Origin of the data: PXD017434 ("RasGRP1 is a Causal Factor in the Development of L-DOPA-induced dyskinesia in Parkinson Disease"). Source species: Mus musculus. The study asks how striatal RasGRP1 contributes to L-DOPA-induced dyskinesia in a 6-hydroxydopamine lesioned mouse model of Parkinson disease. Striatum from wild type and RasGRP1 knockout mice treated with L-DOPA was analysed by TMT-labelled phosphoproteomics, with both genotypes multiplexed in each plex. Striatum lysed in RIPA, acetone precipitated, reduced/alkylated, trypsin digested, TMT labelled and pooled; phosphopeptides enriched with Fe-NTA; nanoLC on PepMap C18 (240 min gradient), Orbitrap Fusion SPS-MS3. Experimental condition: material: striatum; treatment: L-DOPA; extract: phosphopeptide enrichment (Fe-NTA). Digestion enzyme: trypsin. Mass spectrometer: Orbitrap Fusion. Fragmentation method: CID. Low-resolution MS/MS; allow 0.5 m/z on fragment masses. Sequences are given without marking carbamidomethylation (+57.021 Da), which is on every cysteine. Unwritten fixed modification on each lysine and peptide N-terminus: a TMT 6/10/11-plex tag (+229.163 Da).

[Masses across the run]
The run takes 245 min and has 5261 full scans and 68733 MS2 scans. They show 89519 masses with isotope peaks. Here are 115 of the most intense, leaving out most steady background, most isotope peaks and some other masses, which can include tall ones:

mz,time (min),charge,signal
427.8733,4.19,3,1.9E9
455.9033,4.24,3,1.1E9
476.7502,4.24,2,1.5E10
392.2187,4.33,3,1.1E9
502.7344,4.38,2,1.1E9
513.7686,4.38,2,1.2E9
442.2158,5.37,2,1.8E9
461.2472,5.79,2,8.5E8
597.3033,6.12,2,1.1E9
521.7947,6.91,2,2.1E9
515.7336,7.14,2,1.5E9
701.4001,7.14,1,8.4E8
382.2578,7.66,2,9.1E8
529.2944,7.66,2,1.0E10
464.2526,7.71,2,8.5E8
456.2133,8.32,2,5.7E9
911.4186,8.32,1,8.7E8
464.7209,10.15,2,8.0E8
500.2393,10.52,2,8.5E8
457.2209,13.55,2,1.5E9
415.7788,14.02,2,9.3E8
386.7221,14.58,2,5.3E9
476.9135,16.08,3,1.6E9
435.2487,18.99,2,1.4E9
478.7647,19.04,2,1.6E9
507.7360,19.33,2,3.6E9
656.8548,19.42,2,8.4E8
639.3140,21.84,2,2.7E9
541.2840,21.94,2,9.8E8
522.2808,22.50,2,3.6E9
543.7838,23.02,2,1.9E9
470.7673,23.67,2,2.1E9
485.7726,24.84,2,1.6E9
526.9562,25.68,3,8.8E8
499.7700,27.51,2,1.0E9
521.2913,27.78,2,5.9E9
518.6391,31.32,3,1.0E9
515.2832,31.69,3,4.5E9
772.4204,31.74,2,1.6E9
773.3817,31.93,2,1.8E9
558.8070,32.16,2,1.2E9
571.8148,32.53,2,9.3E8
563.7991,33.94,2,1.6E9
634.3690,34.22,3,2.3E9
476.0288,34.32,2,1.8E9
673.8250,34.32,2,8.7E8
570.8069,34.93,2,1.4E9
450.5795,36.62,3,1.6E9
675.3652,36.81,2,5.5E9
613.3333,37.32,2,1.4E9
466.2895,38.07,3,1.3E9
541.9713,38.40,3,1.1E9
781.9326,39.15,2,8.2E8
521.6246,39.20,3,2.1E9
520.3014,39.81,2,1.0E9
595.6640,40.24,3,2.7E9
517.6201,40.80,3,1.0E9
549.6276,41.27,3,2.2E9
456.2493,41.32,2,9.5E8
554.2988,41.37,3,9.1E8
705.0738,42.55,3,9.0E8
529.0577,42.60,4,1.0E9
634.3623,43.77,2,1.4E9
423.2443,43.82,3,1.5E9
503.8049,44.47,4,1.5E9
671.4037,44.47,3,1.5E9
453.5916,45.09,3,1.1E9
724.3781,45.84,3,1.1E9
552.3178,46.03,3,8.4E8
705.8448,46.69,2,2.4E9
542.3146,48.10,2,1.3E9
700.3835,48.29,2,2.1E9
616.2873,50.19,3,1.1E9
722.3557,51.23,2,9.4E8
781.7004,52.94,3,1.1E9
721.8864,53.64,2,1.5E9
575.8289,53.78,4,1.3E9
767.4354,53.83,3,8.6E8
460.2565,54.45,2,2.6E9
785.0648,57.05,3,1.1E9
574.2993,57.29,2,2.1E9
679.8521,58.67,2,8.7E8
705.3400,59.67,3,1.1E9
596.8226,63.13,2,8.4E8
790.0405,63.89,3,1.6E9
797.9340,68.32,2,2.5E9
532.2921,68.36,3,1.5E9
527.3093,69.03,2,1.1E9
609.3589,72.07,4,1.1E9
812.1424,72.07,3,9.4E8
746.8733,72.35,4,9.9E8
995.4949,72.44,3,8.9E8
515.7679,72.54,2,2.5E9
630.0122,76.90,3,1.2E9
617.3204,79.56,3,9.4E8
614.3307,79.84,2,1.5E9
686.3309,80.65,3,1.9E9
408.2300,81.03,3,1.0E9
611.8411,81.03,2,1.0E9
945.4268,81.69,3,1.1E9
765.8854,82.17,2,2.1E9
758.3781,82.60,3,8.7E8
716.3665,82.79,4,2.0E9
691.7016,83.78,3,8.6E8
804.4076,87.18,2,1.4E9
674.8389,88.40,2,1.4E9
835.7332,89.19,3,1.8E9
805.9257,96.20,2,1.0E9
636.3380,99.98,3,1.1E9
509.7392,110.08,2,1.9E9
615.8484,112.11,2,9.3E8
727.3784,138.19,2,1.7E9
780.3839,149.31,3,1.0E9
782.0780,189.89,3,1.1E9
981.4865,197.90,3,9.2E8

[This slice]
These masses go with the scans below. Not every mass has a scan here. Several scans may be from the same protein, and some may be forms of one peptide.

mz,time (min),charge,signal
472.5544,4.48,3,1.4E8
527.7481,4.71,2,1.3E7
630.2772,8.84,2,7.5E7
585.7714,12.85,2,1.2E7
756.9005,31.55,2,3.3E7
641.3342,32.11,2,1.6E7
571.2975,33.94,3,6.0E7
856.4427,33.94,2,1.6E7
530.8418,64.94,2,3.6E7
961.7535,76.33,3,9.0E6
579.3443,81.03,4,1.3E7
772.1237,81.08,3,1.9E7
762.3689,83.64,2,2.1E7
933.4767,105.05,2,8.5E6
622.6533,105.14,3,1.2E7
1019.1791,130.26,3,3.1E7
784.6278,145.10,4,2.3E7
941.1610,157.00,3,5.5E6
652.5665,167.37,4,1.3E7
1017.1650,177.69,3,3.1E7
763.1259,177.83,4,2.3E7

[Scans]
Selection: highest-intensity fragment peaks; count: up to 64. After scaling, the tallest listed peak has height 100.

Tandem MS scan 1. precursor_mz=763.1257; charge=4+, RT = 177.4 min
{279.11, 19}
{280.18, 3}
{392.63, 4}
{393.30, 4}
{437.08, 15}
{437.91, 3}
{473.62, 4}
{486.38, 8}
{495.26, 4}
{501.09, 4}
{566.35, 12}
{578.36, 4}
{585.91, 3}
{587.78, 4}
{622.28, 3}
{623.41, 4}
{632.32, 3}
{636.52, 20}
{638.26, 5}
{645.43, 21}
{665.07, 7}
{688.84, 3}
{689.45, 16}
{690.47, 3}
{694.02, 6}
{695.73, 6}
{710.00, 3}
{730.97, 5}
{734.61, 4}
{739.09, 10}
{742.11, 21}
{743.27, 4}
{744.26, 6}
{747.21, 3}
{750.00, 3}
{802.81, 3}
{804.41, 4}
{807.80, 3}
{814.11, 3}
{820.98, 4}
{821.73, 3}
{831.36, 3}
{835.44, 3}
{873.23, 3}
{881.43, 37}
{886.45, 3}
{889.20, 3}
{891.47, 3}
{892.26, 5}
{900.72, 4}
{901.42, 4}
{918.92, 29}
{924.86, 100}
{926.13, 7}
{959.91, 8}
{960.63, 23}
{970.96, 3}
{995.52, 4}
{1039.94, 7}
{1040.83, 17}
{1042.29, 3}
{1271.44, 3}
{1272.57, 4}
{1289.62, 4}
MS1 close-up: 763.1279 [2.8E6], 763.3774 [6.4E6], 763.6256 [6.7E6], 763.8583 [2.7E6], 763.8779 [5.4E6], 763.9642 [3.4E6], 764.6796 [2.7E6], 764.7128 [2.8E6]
Ions assigned:
279.11,y(2) +PY
636.52,y(3) +K
835.44,y(5) +AQ
881.43,y(14)^2+
632.32,b(4)
566.35,b(8)^2+
1289.62,b(10) +GT
645.43,b(10)^2+
739.09,precursor-98^4+
Peptide matches:
#1 GDVMS[Phospho]TACGTPGYVAPEVLAQKPY: 0.70
#2 GDVMST[Phospho]ACGTPGYVAPEVLAQKPY: 0.15
Source protein: Isoform 2 of Calcium/calmodulin-dependent protein kinase type 1D (Camk1d, Q8BW96-2) (or a close relative)

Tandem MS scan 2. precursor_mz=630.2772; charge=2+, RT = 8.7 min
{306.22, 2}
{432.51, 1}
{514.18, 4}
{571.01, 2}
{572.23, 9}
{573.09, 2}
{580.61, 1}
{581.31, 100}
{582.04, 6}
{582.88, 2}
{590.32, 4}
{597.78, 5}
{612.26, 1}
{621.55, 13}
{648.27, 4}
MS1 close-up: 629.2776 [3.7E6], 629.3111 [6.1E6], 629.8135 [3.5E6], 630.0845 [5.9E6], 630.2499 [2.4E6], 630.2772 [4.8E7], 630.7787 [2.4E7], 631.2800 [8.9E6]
Ions assigned:
648.27,y(5)
514.18,b(3)-98
581.31,precursor-98^2+
621.55,precursor-18^2+
Peptide matches:
#1 TNS[Phospho]SEQER: 0.55
#2 T[Phospho]NSSEQER: 0.30
Source protein: WD repeat-containing protein 37 (Wdr37, Q8CBE3)

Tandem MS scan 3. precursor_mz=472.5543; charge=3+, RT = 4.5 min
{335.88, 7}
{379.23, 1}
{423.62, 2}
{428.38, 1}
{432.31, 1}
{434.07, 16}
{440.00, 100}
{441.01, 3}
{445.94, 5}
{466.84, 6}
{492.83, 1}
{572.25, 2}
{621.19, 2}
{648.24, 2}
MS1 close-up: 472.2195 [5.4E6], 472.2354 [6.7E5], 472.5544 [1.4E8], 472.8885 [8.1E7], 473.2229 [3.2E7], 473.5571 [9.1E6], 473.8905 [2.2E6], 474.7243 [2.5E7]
Ions assigned:
648.24,y(5)
335.88,b(4)-98^2+
440.00,precursor-98^3+
Peptide matches:
#1 RTNS[Phospho]SEQER: 0.60
#2 RT[Phospho]NSSEQER: 0.35
#3 RTNSS[Phospho]EQER: 0.05
Source protein: WD repeat-containing protein 37 (Wdr37, Q8CBE3)

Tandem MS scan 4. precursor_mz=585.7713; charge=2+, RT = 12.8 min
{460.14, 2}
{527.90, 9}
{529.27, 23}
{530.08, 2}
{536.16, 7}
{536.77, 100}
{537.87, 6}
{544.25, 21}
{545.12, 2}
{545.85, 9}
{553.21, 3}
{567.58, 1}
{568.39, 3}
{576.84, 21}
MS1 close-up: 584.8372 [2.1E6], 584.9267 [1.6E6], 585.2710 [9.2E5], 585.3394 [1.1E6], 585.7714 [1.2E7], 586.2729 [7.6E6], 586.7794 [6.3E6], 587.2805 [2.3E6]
Ions assigned:
544.25,y(5)
460.14,b(2) +TE
529.27,b(3)-98
536.77,precursor-98^2+
576.84,precursor-18^2+
530.08,b(3)-98 isotope
545.12,y(5) isotope
Peptide matches:
#1 TES[Phospho]PNASR: 0.90
Source protein: Bridge-like lipid transfer protein family member 1 (Bltp1, A2AAE1)

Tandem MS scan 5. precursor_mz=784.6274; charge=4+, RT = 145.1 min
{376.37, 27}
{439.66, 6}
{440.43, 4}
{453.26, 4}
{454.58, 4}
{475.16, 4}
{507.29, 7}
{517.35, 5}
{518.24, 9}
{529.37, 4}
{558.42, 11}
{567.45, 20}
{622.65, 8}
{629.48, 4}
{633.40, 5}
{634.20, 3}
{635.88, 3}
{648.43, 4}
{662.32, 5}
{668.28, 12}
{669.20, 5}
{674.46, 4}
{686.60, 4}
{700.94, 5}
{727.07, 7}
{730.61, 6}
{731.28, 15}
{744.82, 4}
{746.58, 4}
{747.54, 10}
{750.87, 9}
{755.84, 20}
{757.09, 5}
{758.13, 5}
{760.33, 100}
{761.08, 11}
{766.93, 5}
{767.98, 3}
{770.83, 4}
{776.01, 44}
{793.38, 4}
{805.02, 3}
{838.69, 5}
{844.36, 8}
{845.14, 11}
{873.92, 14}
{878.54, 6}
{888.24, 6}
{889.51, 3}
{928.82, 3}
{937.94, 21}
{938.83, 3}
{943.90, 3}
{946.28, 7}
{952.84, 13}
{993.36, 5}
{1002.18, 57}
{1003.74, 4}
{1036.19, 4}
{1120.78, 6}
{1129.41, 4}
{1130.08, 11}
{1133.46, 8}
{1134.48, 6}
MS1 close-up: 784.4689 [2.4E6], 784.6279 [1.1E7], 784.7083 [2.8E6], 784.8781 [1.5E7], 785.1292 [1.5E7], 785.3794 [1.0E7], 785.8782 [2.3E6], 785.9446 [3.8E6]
Ions assigned:
376.37,y(1) +K
507.29,y(2) +M
731.28,y(4) +GS[Phospho]
1133.46,y(8)
567.45,y(8)^2+
793.38,y(12)^2+
946.28,b(6)
776.01,b(9)^2+ +SCK
873.92,b(11)^2+ +PV
937.94,b(12)^2+ +Q
1002.18,b(13)^2+ +Q
633.40,y(4)-98
518.24,y(8)-98^2+
952.84,b(13)-98^2+
760.33,precursor-98^4+
1134.48,y(8) isotope
Peptide matches:
#1 TTS[Phospho]FAESCKPVQQPSAFGS[Phospho]MK: 0.40
#2 T[Phospho]TSFAESCKPVQQPSAFGS[Phospho]MK: 0.25
#3 TT[Phospho]SFAESCKPVQQPSAFGS[Phospho]MK: 0.25
#4 TTSFAES[Phospho]CKPVQQPSAFGS[Phospho]MK: 0.05
Source protein: Glycogen synthase kinase-3 beta (Gsk3b, Q9WV60)

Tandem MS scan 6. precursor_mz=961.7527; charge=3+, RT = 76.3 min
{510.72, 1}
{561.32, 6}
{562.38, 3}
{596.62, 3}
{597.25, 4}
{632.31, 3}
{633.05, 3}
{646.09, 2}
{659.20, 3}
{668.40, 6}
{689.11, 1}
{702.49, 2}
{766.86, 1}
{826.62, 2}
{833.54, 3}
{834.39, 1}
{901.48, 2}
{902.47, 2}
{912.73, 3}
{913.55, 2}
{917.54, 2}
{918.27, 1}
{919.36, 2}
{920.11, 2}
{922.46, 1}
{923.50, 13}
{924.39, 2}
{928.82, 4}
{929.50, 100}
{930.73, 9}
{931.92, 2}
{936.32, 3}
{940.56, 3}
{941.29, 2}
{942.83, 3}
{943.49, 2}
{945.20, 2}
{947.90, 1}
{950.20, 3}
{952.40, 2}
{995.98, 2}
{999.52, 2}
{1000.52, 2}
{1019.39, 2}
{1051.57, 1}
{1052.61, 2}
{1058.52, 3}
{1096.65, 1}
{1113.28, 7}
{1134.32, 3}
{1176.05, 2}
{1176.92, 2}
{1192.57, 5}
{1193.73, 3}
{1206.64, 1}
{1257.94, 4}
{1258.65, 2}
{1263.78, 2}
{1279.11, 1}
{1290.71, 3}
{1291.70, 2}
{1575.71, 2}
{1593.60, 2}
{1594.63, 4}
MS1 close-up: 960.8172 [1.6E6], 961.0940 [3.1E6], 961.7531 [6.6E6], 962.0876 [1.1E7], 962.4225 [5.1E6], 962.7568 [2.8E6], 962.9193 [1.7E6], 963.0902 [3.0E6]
Ions assigned:
659.20,y(5)
1290.71,y(11)
942.83,b(17)^2+
901.48,y(8)-98
1192.57,y(11)-98
919.36,y(18)-98^2+
702.49,b(12)-18^2+
1176.05,b(22)-98^2+
1257.94,b(23)-98^2+
929.50,precursor-98^3+
1193.73,y(11)-98 isotope
1291.70,y(11) isotope
Peptide matches:
#1 TVMSGENADEASTAPGHPQDGS[Phospho]YPR: 0.98
Source protein: Potassium voltage-gated channel subfamily A member 1 (Kcna1, P16388)

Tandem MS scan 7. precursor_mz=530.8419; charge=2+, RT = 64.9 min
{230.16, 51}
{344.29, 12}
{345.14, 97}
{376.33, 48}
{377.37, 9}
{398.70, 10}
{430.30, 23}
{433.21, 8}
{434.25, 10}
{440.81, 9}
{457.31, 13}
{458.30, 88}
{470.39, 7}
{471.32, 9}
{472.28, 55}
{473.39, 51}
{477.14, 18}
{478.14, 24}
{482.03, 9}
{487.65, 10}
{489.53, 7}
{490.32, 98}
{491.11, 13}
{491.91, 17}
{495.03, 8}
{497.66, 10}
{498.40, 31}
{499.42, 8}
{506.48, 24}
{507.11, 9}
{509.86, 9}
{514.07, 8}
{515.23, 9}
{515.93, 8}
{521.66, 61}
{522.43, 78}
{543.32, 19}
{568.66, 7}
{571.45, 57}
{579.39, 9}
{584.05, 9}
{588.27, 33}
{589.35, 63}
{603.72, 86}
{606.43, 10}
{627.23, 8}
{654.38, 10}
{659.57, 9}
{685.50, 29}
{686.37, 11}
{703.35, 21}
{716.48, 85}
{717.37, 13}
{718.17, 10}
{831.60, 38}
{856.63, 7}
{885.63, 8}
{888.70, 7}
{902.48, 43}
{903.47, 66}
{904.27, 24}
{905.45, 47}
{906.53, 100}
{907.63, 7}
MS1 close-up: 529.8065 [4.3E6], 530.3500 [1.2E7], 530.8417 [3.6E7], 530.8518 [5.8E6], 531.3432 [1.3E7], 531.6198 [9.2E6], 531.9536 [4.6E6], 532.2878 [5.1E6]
Ions assigned: no assignments
Peptide matches: no reliable match

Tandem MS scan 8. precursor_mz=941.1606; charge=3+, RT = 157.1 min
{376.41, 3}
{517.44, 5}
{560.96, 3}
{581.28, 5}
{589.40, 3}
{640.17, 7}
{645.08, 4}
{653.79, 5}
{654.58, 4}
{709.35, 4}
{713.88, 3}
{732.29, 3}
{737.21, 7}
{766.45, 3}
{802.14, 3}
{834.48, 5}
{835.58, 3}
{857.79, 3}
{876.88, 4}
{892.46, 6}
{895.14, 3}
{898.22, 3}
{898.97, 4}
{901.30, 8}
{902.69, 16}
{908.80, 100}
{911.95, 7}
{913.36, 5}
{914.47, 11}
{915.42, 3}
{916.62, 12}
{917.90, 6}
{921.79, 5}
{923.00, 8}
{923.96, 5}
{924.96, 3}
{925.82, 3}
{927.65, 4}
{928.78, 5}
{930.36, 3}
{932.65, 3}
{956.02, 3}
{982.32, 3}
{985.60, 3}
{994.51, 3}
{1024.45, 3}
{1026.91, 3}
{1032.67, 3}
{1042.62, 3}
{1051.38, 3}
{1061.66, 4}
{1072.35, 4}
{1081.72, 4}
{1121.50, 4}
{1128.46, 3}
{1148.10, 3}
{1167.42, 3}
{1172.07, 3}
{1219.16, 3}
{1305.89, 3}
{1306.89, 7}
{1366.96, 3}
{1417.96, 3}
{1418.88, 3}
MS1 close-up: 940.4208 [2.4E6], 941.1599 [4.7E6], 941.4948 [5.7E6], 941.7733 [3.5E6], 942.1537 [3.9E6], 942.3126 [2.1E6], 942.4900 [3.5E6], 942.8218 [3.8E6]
Ions assigned:
581.28,y(5)
834.48,y(8) +PGV
1306.89,b(7)
1032.67,y(10)-98
709.35,y(15)-98^2+
916.62,b(4)-18
908.80,precursor-98^3+
Peptide matches:
#1 SKPYVSWPSSGGS[Phospho]EPGVPVPLR: 0.35
#2 SKPYVSWPSS[Phospho]GGSEPGVPVPLR: 0.30
#3 SKPYVSWPS[Phospho]SGGSEPGVPVPLR: 0.25
Source protein: Serine/threonine-protein kinase MRCK beta (Cdc42bpb, Q7TT50)

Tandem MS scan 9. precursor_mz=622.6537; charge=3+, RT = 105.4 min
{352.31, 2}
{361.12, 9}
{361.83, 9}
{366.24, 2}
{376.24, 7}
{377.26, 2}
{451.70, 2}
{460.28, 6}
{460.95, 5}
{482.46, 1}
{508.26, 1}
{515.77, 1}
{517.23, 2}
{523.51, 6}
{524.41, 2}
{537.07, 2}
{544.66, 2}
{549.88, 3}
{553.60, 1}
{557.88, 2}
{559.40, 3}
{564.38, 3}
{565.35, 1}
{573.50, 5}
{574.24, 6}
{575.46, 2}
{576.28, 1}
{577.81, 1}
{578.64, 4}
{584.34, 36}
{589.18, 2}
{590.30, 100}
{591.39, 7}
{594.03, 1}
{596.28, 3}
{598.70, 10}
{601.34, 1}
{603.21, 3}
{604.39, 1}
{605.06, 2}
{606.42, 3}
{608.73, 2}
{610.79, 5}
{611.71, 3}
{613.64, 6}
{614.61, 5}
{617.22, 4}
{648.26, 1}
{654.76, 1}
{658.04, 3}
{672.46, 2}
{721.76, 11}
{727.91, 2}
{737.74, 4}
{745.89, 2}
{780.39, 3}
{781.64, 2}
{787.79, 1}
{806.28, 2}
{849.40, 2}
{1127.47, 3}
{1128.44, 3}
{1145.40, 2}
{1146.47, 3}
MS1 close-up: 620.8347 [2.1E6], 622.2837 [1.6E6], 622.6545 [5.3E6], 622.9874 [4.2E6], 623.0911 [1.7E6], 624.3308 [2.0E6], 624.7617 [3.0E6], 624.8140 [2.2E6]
Ions assigned:
376.24,y(1) +K
523.51,y(2) +F
721.76,y(4) +PT
361.12,y(4)^2+
780.39,b(6)
606.42,y(3)-18
574.24,y(9)-98^2+
564.38,b(9)-18^2+
590.30,precursor-98^3+
377.26,y(1) isotope
Peptide matches:
#1 YTAGSAS[Phospho]PTPTFK: 0.90
Source protein: Bridge-like lipid transfer protein family member 1 (Bltp1, A2AAE1)

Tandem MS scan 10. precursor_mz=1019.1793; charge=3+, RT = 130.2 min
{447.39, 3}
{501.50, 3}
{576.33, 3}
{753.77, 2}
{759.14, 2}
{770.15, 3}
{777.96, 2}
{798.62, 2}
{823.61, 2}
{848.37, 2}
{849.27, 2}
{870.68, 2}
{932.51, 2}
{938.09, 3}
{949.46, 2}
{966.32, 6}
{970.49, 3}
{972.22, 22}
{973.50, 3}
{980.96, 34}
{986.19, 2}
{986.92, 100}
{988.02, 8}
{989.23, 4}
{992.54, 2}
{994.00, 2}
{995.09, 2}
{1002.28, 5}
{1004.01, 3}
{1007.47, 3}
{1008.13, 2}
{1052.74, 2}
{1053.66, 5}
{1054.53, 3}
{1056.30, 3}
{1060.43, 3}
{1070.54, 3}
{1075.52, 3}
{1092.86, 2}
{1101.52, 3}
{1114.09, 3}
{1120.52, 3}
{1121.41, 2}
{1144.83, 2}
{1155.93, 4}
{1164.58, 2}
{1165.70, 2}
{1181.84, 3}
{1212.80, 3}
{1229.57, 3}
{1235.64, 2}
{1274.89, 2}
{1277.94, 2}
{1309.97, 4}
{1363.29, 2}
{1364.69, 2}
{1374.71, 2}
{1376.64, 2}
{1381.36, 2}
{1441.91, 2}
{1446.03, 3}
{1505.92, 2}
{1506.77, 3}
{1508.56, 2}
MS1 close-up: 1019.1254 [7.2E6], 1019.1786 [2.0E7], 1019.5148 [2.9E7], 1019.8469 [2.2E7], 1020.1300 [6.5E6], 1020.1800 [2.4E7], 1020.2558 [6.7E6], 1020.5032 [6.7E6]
Ions assigned:
798.62,y(5)
1053.66,y(8) +PSA
1181.84,y(9) +Q
1309.97,y(10) +Q
1505.92,y(12) +PV
1155.93,y(17)^2+
1229.57,y(18)^2+ +F
938.09,b(12)^2+
501.50,b(3)-98
986.92,precursor-98^3+
1054.53,y(8) isotope
Peptide matches:
#1 TTS[Phospho]FAESCKPVQQPSAFGSMK: 0.40
#2 TT[Phospho]SFAESCKPVQQPSAFGSMK: 0.25
#3 T[Phospho]TSFAESCKPVQQPSAFGSMK: 0.15
#4 TTSFAES[Phospho]CKPVQQPSAFGSMK: 0.05
Source protein: Glycogen synthase kinase-3 beta (Gsk3b, Q9WV60)

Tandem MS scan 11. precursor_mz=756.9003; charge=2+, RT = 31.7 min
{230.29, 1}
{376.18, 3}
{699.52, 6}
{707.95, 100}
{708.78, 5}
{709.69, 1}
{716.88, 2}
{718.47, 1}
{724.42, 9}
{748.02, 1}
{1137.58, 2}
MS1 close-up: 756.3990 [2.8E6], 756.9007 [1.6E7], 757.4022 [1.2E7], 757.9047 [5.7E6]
Ions assigned:
376.18,y(1) +K
1137.58,b(8)
724.42,a(5)
707.95,precursor-98^2+
Peptide matches:
#1 ALGNS[Phospho]NRDK: 0.60
Source protein: Serine/threonine-protein kinase MRCK beta (Cdc42bpb, Q7TT50), if the peptide is right

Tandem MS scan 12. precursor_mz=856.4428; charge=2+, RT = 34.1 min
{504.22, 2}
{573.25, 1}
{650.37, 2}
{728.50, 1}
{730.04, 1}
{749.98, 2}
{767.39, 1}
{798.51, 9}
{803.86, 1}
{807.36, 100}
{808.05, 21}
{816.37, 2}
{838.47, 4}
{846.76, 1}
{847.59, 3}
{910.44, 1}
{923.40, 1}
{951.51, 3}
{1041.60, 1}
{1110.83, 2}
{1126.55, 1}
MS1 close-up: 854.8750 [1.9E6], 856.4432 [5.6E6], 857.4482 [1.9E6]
Ions assigned:
807.36,precursor-98^2+
847.59,precursor-18^2+
Peptide matches:
#1 ASHSTSQLS[Phospho]QK: 0.55
Source protein: WD repeat-containing protein 37 (Wdr37, Q8CBE3), if the peptide is right

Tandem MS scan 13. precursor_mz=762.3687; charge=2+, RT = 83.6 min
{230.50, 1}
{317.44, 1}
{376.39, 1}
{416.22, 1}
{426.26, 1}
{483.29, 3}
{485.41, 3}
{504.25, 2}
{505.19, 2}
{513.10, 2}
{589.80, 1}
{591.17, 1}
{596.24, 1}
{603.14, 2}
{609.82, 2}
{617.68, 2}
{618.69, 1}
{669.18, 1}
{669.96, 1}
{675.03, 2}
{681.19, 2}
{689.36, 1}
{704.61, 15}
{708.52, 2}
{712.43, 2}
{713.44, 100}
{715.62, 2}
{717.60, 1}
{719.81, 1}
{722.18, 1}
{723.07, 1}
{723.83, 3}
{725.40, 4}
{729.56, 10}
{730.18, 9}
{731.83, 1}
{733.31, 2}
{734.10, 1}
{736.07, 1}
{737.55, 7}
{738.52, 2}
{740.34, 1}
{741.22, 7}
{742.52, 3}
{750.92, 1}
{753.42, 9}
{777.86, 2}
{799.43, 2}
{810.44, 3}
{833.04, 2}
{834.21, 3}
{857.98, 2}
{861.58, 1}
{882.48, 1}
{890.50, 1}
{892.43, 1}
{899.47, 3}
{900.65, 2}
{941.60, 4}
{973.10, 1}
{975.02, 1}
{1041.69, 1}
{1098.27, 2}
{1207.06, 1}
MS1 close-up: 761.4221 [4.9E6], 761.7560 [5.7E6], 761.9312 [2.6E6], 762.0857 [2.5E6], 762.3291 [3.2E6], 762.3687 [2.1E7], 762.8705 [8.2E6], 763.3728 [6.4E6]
Ions assigned:
483.29,y(5)
725.40,y(7) +EL
941.60,y(9) +TD
485.41,b(3)-98
713.44,precursor-98^2+
753.42,precursor-18^2+
Peptide matches:
#1 SVS[Phospho]TDELGPPGR: 0.95
Source protein: Phospholipid phosphatase-related protein type 3 (Plppr3, Q7TPB0)

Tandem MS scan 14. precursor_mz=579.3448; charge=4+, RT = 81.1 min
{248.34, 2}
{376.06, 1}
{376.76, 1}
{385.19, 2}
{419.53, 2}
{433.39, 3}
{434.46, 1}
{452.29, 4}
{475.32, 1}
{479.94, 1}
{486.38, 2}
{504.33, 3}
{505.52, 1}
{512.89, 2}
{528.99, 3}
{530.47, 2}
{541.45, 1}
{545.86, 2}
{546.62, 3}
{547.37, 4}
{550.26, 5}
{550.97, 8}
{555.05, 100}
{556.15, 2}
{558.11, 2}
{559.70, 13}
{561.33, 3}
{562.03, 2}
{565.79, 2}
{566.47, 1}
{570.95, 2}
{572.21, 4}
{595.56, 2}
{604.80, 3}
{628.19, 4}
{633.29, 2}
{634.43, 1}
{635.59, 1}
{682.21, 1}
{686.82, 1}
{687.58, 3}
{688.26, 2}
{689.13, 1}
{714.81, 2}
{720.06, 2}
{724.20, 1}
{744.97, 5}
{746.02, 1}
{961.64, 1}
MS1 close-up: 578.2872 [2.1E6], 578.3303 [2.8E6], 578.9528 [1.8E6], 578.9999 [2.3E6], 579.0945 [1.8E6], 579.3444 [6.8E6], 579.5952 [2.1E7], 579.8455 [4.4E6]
Ions assigned:
433.39,y(2) +GK
504.33,y(3) +A
545.86,y(8)^2+
385.19,b(3)-98^2+
595.56,b(10)-98^3+
555.05,precursor-98^4+
434.46,y(2) isotope
505.52,y(3) isotope
Peptide matches:
#1 LKS[Phospho]KESLQEAGK: 0.90
#2 LKSKES[Phospho]LQEAGK: 0.10
Source protein: Monocarboxylate transporter 1 (Slc16a1, P53986)

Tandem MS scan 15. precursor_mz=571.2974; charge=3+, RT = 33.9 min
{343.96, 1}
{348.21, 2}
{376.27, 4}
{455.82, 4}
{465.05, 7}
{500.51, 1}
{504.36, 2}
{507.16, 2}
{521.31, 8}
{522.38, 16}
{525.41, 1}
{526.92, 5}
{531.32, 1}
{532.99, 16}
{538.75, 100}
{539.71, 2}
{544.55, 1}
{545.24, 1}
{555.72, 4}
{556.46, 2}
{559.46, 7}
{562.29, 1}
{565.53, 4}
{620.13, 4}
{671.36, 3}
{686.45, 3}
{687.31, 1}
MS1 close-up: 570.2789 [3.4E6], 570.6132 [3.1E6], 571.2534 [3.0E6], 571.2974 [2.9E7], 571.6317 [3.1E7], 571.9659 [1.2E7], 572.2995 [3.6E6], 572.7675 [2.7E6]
Ions assigned:
376.27,y(1) +K
504.36,y(2) +Q
671.36,y(3) +S[Phospho]
465.05,b(7)^2+
521.31,b(8)^2+ +L
686.45,y(4)-98
555.72,b(9)-98^2+
620.13,b(10)-98^2+
538.75,precursor-98^3+
687.31,y(4)-98 isotope
Peptide matches:
#1 ASHSTSQLS[Phospho]QK: 0.90
Source protein: WD repeat-containing protein 37 (Wdr37, Q8CBE3)

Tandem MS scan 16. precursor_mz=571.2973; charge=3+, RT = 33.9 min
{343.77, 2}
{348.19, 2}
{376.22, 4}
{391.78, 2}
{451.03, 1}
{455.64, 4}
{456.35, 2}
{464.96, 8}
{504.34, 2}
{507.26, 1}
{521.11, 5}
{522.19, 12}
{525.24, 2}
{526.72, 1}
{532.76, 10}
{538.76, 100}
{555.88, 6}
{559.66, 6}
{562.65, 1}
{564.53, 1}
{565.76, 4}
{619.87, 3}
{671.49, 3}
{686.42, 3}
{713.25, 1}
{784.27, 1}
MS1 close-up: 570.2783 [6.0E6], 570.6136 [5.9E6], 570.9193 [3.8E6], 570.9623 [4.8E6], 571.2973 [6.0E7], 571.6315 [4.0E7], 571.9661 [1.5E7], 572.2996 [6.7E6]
The same precursor as scan 15 and at about the same time. The peaks in common include scan 15's b(7)^2+, b(8)^2+, y(1) and y(2).
Ions assigned:
376.22,y(1) +K
504.34,y(2) +Q
464.96,b(7)^2+
521.11,b(8)^2+ +L
686.42,y(4)-98
455.64,b(7)-18^2+
555.88,b(9)-98^2+
619.87,b(10)-98^2+
538.76,precursor-98^3+
Peptide matches:
#1 ASHSTSQLS[Phospho]QK: 0.95
Source protein: WD repeat-containing protein 37 (Wdr37, Q8CBE3)

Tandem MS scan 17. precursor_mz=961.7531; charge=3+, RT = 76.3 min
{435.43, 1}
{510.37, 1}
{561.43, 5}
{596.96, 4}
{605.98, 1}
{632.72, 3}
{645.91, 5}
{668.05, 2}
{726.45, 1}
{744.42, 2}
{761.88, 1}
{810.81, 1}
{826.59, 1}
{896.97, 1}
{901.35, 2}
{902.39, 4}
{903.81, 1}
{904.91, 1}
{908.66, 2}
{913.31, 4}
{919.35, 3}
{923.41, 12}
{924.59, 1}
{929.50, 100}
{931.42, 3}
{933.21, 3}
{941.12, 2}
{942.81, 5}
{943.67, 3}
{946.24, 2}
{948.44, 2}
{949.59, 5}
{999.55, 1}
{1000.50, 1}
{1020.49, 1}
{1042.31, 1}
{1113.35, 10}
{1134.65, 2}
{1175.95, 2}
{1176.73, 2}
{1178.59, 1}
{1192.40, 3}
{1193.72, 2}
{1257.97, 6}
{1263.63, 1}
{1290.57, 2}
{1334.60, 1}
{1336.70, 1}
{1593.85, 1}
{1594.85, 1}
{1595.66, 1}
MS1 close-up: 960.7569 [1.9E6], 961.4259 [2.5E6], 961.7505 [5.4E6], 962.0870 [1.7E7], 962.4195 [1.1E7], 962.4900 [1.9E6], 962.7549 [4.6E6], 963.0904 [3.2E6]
Ions assigned:
902.39,y(7)
1193.72,y(10) +GHP
645.91,y(11)^2+ +P
933.21,y(17)^2+
1593.85,b(14)
901.35,y(8)-98
596.96,y(11)-98^2+
923.41,y(17)-18^2+
919.35,y(18)-98^2+
931.42,b(7)-17
1257.97,b(23)-98^2+
1113.35,b(20)^2+ or y(22)-98^2+
929.50,precursor-98^3+
1594.85,b(14) isotope
Peptide matches:
#1 TVMSGENADEASTAPGHPQDGS[Phospho]YPR: 0.98
Source protein: Potassium voltage-gated channel subfamily A member 1 (Kcna1, P16388)

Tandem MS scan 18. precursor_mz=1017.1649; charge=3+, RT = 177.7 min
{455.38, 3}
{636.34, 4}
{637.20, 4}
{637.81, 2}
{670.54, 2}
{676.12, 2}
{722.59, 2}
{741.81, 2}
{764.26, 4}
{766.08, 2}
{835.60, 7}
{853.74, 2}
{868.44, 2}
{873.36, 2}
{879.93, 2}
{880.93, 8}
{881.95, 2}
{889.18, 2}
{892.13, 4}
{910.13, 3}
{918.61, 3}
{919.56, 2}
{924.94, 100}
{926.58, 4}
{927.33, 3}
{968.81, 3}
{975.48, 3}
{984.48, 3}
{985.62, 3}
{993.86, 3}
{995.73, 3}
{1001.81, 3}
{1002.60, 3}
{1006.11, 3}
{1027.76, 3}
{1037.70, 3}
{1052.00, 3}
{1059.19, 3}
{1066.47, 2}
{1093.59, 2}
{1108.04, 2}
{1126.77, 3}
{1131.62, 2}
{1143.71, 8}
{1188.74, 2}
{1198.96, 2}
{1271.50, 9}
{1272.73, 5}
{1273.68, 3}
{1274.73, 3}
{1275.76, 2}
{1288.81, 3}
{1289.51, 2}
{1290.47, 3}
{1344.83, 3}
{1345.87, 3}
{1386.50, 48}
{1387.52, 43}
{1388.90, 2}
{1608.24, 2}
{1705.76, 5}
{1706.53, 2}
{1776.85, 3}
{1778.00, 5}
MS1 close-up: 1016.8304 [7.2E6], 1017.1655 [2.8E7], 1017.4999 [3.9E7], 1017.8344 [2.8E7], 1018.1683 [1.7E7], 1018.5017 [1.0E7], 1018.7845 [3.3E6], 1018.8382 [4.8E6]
Ions assigned:
636.34,y(3) +KPY
835.60,y(5) +AQ
1344.83,y(10)
880.93,y(14)^2+
1289.51,b(10)
1705.76,b(14)
1776.85,b(15) +A
1108.04,b(19)^2+
1143.71,b(20)^2+ +A
873.36,b(7)-98
1271.50,b(10)-18
879.93,b(15)-18^2+
1059.19,b(19)-98^2+
1386.50,b(11) or b(22)^2+
Peptide matches:
#1 GDVMS[Phospho]TACGTPGYVAPEVLAQKPY: 0.60
#2 GDVMST[Phospho]ACGTPGYVAPEVLAQKPY: 0.30
#3 GDVMSTACGT[Phospho]PGYVAPEVLAQKPY: 0.10
Source protein: Isoform 2 of Calcium/calmodulin-dependent protein kinase type 1D (Camk1d, Q8BW96-2) (or a close relative)

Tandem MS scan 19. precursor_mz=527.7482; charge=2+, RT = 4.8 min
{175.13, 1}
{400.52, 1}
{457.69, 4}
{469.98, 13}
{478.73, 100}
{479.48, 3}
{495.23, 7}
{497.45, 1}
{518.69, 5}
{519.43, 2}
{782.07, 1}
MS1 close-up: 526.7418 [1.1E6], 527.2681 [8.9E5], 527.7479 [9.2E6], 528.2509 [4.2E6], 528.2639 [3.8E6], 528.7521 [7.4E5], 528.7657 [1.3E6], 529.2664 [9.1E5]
Ions assigned: no assignments
Peptide matches: unknown

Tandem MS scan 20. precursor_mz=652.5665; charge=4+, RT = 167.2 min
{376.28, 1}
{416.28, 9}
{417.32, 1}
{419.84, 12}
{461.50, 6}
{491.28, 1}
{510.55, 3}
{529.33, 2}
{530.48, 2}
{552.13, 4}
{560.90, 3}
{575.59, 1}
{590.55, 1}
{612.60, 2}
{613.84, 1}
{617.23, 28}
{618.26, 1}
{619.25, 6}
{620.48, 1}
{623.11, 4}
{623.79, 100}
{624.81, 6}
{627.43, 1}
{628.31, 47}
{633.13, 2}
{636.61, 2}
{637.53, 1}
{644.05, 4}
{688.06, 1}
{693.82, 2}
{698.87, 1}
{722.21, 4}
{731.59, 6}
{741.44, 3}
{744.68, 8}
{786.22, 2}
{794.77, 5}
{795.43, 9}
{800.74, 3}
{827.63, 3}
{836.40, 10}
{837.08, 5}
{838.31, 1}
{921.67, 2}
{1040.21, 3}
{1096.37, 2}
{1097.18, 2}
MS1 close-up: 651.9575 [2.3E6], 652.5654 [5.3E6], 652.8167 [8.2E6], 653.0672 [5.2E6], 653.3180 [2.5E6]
Ions assigned:
416.28,y(4)
741.44,y(7) +PDI
419.84,y(8)^2+ +P
510.55,y(9)^2+ +T[Phospho]
560.90,y(10)^2+ +T
800.74,y(14)^2+
744.68,b(12)^2+
1040.21,b(17)^2+
461.50,y(9)-98^2+
836.40,b(14)-98^2+
628.31,precursor-98^4+
417.32,y(4) isotope
Peptide matches:
#1 SFGSGTELGHWVTT[Phospho]PPDIPGSR: 0.75
#2 SFGSGTELGHWVT[Phospho]TPPDIPGSR: 0.05
Source protein: Mitochondrial outer membrane protein SLC25A46 (Slc25a46, Q9CQS4), if the peptide is right

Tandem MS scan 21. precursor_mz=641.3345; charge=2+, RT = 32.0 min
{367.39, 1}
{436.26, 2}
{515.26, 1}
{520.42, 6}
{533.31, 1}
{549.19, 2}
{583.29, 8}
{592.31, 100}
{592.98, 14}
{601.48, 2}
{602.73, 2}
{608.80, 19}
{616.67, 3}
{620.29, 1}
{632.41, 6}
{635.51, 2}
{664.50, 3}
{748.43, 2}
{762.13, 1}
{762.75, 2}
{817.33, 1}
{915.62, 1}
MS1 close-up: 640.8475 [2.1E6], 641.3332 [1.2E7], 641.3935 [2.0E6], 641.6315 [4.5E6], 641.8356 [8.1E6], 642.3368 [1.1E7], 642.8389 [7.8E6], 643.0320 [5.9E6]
Ions assigned:
520.42,y(3) +GSK
367.39,b(1) +H
436.26,b(2)-98
664.50,b(4)-98
592.31,precursor-98^2+
632.41,precursor-18^2+
Peptide matches:
#1 HS[Phospho]LDGSK: 0.98
Source protein: Capping protein-inhibiting regulator of actin dynamics (Cracd, Q5PR69)

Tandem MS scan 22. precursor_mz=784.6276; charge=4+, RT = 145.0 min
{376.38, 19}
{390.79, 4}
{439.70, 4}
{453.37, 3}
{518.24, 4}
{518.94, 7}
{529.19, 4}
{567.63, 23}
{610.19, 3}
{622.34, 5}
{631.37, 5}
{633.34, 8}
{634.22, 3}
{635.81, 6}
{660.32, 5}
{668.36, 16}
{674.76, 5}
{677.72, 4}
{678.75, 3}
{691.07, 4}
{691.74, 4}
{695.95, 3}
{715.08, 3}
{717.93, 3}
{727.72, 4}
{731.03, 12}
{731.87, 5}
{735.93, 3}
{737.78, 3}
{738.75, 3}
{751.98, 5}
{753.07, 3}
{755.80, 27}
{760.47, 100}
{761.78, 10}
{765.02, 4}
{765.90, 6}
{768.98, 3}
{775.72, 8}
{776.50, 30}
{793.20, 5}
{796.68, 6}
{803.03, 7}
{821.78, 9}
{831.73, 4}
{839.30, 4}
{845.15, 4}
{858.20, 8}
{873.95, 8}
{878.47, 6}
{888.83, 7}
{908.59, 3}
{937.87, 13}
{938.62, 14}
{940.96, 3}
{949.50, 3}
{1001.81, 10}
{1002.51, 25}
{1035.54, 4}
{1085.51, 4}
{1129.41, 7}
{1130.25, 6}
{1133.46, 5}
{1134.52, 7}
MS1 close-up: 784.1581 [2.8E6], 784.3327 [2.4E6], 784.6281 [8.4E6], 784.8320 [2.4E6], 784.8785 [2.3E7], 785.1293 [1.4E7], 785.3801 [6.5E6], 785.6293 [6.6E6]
Ions assigned:
376.38,y(1) +K
731.03,y(4) +GS[Phospho]M
1133.46,y(8)
567.63,y(8)^2+
873.95,b(11)^2+
937.87,b(12)^2+ +Q
633.34,y(4)-98
1035.54,y(8)-98
888.83,b(12)-98^2+
775.72,b(9)^2+ or b(10)-98^2+
1001.81,b(13)^2+ or b(14)-98^2+
760.47,precursor-98^4+
634.22,y(4)-98 isotope
731.87,y(4) isotope
Peptide matches:
#1 TTSFAES[Phospho]CKPVQQPSAFGS[Phospho]MK: 0.55
#2 TTS[Phospho]FAESCKPVQQPSAFGS[Phospho]MK: 0.20
#3 TT[Phospho]SFAESCKPVQQPSAFGS[Phospho]MK: 0.10
#4 T[Phospho]TSFAESCKPVQQPSAFGS[Phospho]MK: 0.10
Source protein: Glycogen synthase kinase-3 beta (Gsk3b, Q9WV60)

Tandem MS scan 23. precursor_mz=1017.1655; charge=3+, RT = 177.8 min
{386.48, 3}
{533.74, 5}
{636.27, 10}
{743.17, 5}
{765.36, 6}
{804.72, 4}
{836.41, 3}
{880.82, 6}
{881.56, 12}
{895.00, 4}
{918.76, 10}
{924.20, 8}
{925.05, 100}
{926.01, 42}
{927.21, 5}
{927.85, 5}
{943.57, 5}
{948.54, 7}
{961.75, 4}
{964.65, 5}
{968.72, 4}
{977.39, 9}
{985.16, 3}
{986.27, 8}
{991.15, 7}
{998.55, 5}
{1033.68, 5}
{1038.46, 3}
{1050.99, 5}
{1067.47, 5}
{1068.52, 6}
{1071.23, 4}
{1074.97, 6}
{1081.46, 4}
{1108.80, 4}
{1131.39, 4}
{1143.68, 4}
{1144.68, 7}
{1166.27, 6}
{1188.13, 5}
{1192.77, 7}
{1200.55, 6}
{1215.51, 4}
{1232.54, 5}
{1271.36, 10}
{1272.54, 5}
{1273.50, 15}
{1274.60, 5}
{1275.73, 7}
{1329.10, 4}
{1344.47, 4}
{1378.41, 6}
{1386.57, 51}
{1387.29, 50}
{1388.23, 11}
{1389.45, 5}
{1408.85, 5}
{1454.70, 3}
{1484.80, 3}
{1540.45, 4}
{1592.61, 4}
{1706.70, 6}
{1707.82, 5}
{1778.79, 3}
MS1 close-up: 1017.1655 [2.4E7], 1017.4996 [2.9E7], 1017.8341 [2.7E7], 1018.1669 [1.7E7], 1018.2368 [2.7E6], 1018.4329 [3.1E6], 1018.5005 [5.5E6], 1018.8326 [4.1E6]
Ions assigned:
636.27,y(3) +KPY
948.54,y(6) +LAQ
1273.50,y(9) +PEV
1131.39,b(8)
1143.68,b(20)^2+
1271.36,b(10)-18
1386.57,b(11) or b(22)^2+
1272.54,b(10)-18 isotope
1274.60,y(9) isotope
Peptide matches:
#1 GDVMS[Phospho]TACGTPGYVAPEVLAQKPY: 0.25
#2 GDVMST[Phospho]ACGTPGYVAPEVLAQKPY: 0.15
#3 GDVMSTACGT[Phospho]PGYVAPEVLAQKPY: 0.10
#4 RMDSLEET[Phospho]LQELETTLSEMGAK: 0.10
Source protein: Isoform 2 of Calcium/calmodulin-dependent protein kinase type 1D (Camk1d, Q8BW96-2) (or a close relative), if the peptide is right

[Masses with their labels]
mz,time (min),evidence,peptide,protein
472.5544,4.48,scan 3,RTNS[Phospho]SEQER (site uncertain),Wdr37
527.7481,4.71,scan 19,not assigned,-
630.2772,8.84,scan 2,TNS[Phospho]SEQER (site uncertain),Wdr37
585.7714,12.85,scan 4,TES[Phospho]PNASR,Bltp1
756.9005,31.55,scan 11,ALGNS[Phospho]NRDK (uncertain),"Cdc42bpb, if the peptide is right"
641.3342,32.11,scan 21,HS[Phospho]LDGSK,Cracd
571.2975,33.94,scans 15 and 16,ASHSTSQLS[Phospho]QK,Wdr37
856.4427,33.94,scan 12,ASHSTSQLS[Phospho]QK (uncertain),"Wdr37, if the peptide is right"
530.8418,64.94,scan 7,not assigned,-
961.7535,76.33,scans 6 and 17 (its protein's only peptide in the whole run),TVMSGENADEASTAPGHPQDGS[Phospho]YPR,Kcna1 (rests on one peptide)
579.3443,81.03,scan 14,LKS[Phospho]KESLQEAGK (site uncertain),Slc16a1
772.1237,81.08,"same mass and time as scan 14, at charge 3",LKS[Phospho]KESLQEAGK (site uncertain),Slc16a1
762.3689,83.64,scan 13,SVS[Phospho]TDELGPPGR,Plppr3
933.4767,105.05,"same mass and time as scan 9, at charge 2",YTAGSAS[Phospho]PTPTFK,Bltp1
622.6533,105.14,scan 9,YTAGSAS[Phospho]PTPTFK,Bltp1
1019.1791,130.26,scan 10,TTS[Phospho]FAESCKPVQQPSAFGSMK (site uncertain),Gsk3b
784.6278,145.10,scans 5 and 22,TTSFAES[Phospho]CKPVQQPSAFGS[Phospho]MK (site uncertain),Gsk3b
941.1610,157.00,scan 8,SKPYVSWPSSGGS[Phospho]EPGVPVPLR (site uncertain),Cdc42bpb
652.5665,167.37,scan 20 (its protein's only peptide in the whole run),SFGSGTELGHWVTT[Phospho]PPDIPGSR (uncertain),"Slc25a46, if the peptide is right (rests on one peptide)"
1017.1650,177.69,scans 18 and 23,GDVMS[Phospho]TACGTPGYVAPEVLAQKPY (site uncertain),Camk1d (or a close relative)
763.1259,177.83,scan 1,GDVMS[Phospho]TACGTPGYVAPEVLAQKPY (site uncertain),Camk1d (or a close relative)

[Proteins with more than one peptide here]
- Scans 2, 3, 15 and 16: 3 peptides of WD repeat-containing protein 37 (Wdr37, Q8CBE3). These scans cover residues 27-35 and 111-121 of its 496 residues. Scan 12 may belong here too.
- Scans 4 and 9: 2 peptides of Bridge-like lipid transfer protein family member 1 (Bltp1, A2AAE1). These scans cover residues 2597-2609 and 3892-3899 of its 5005 residues.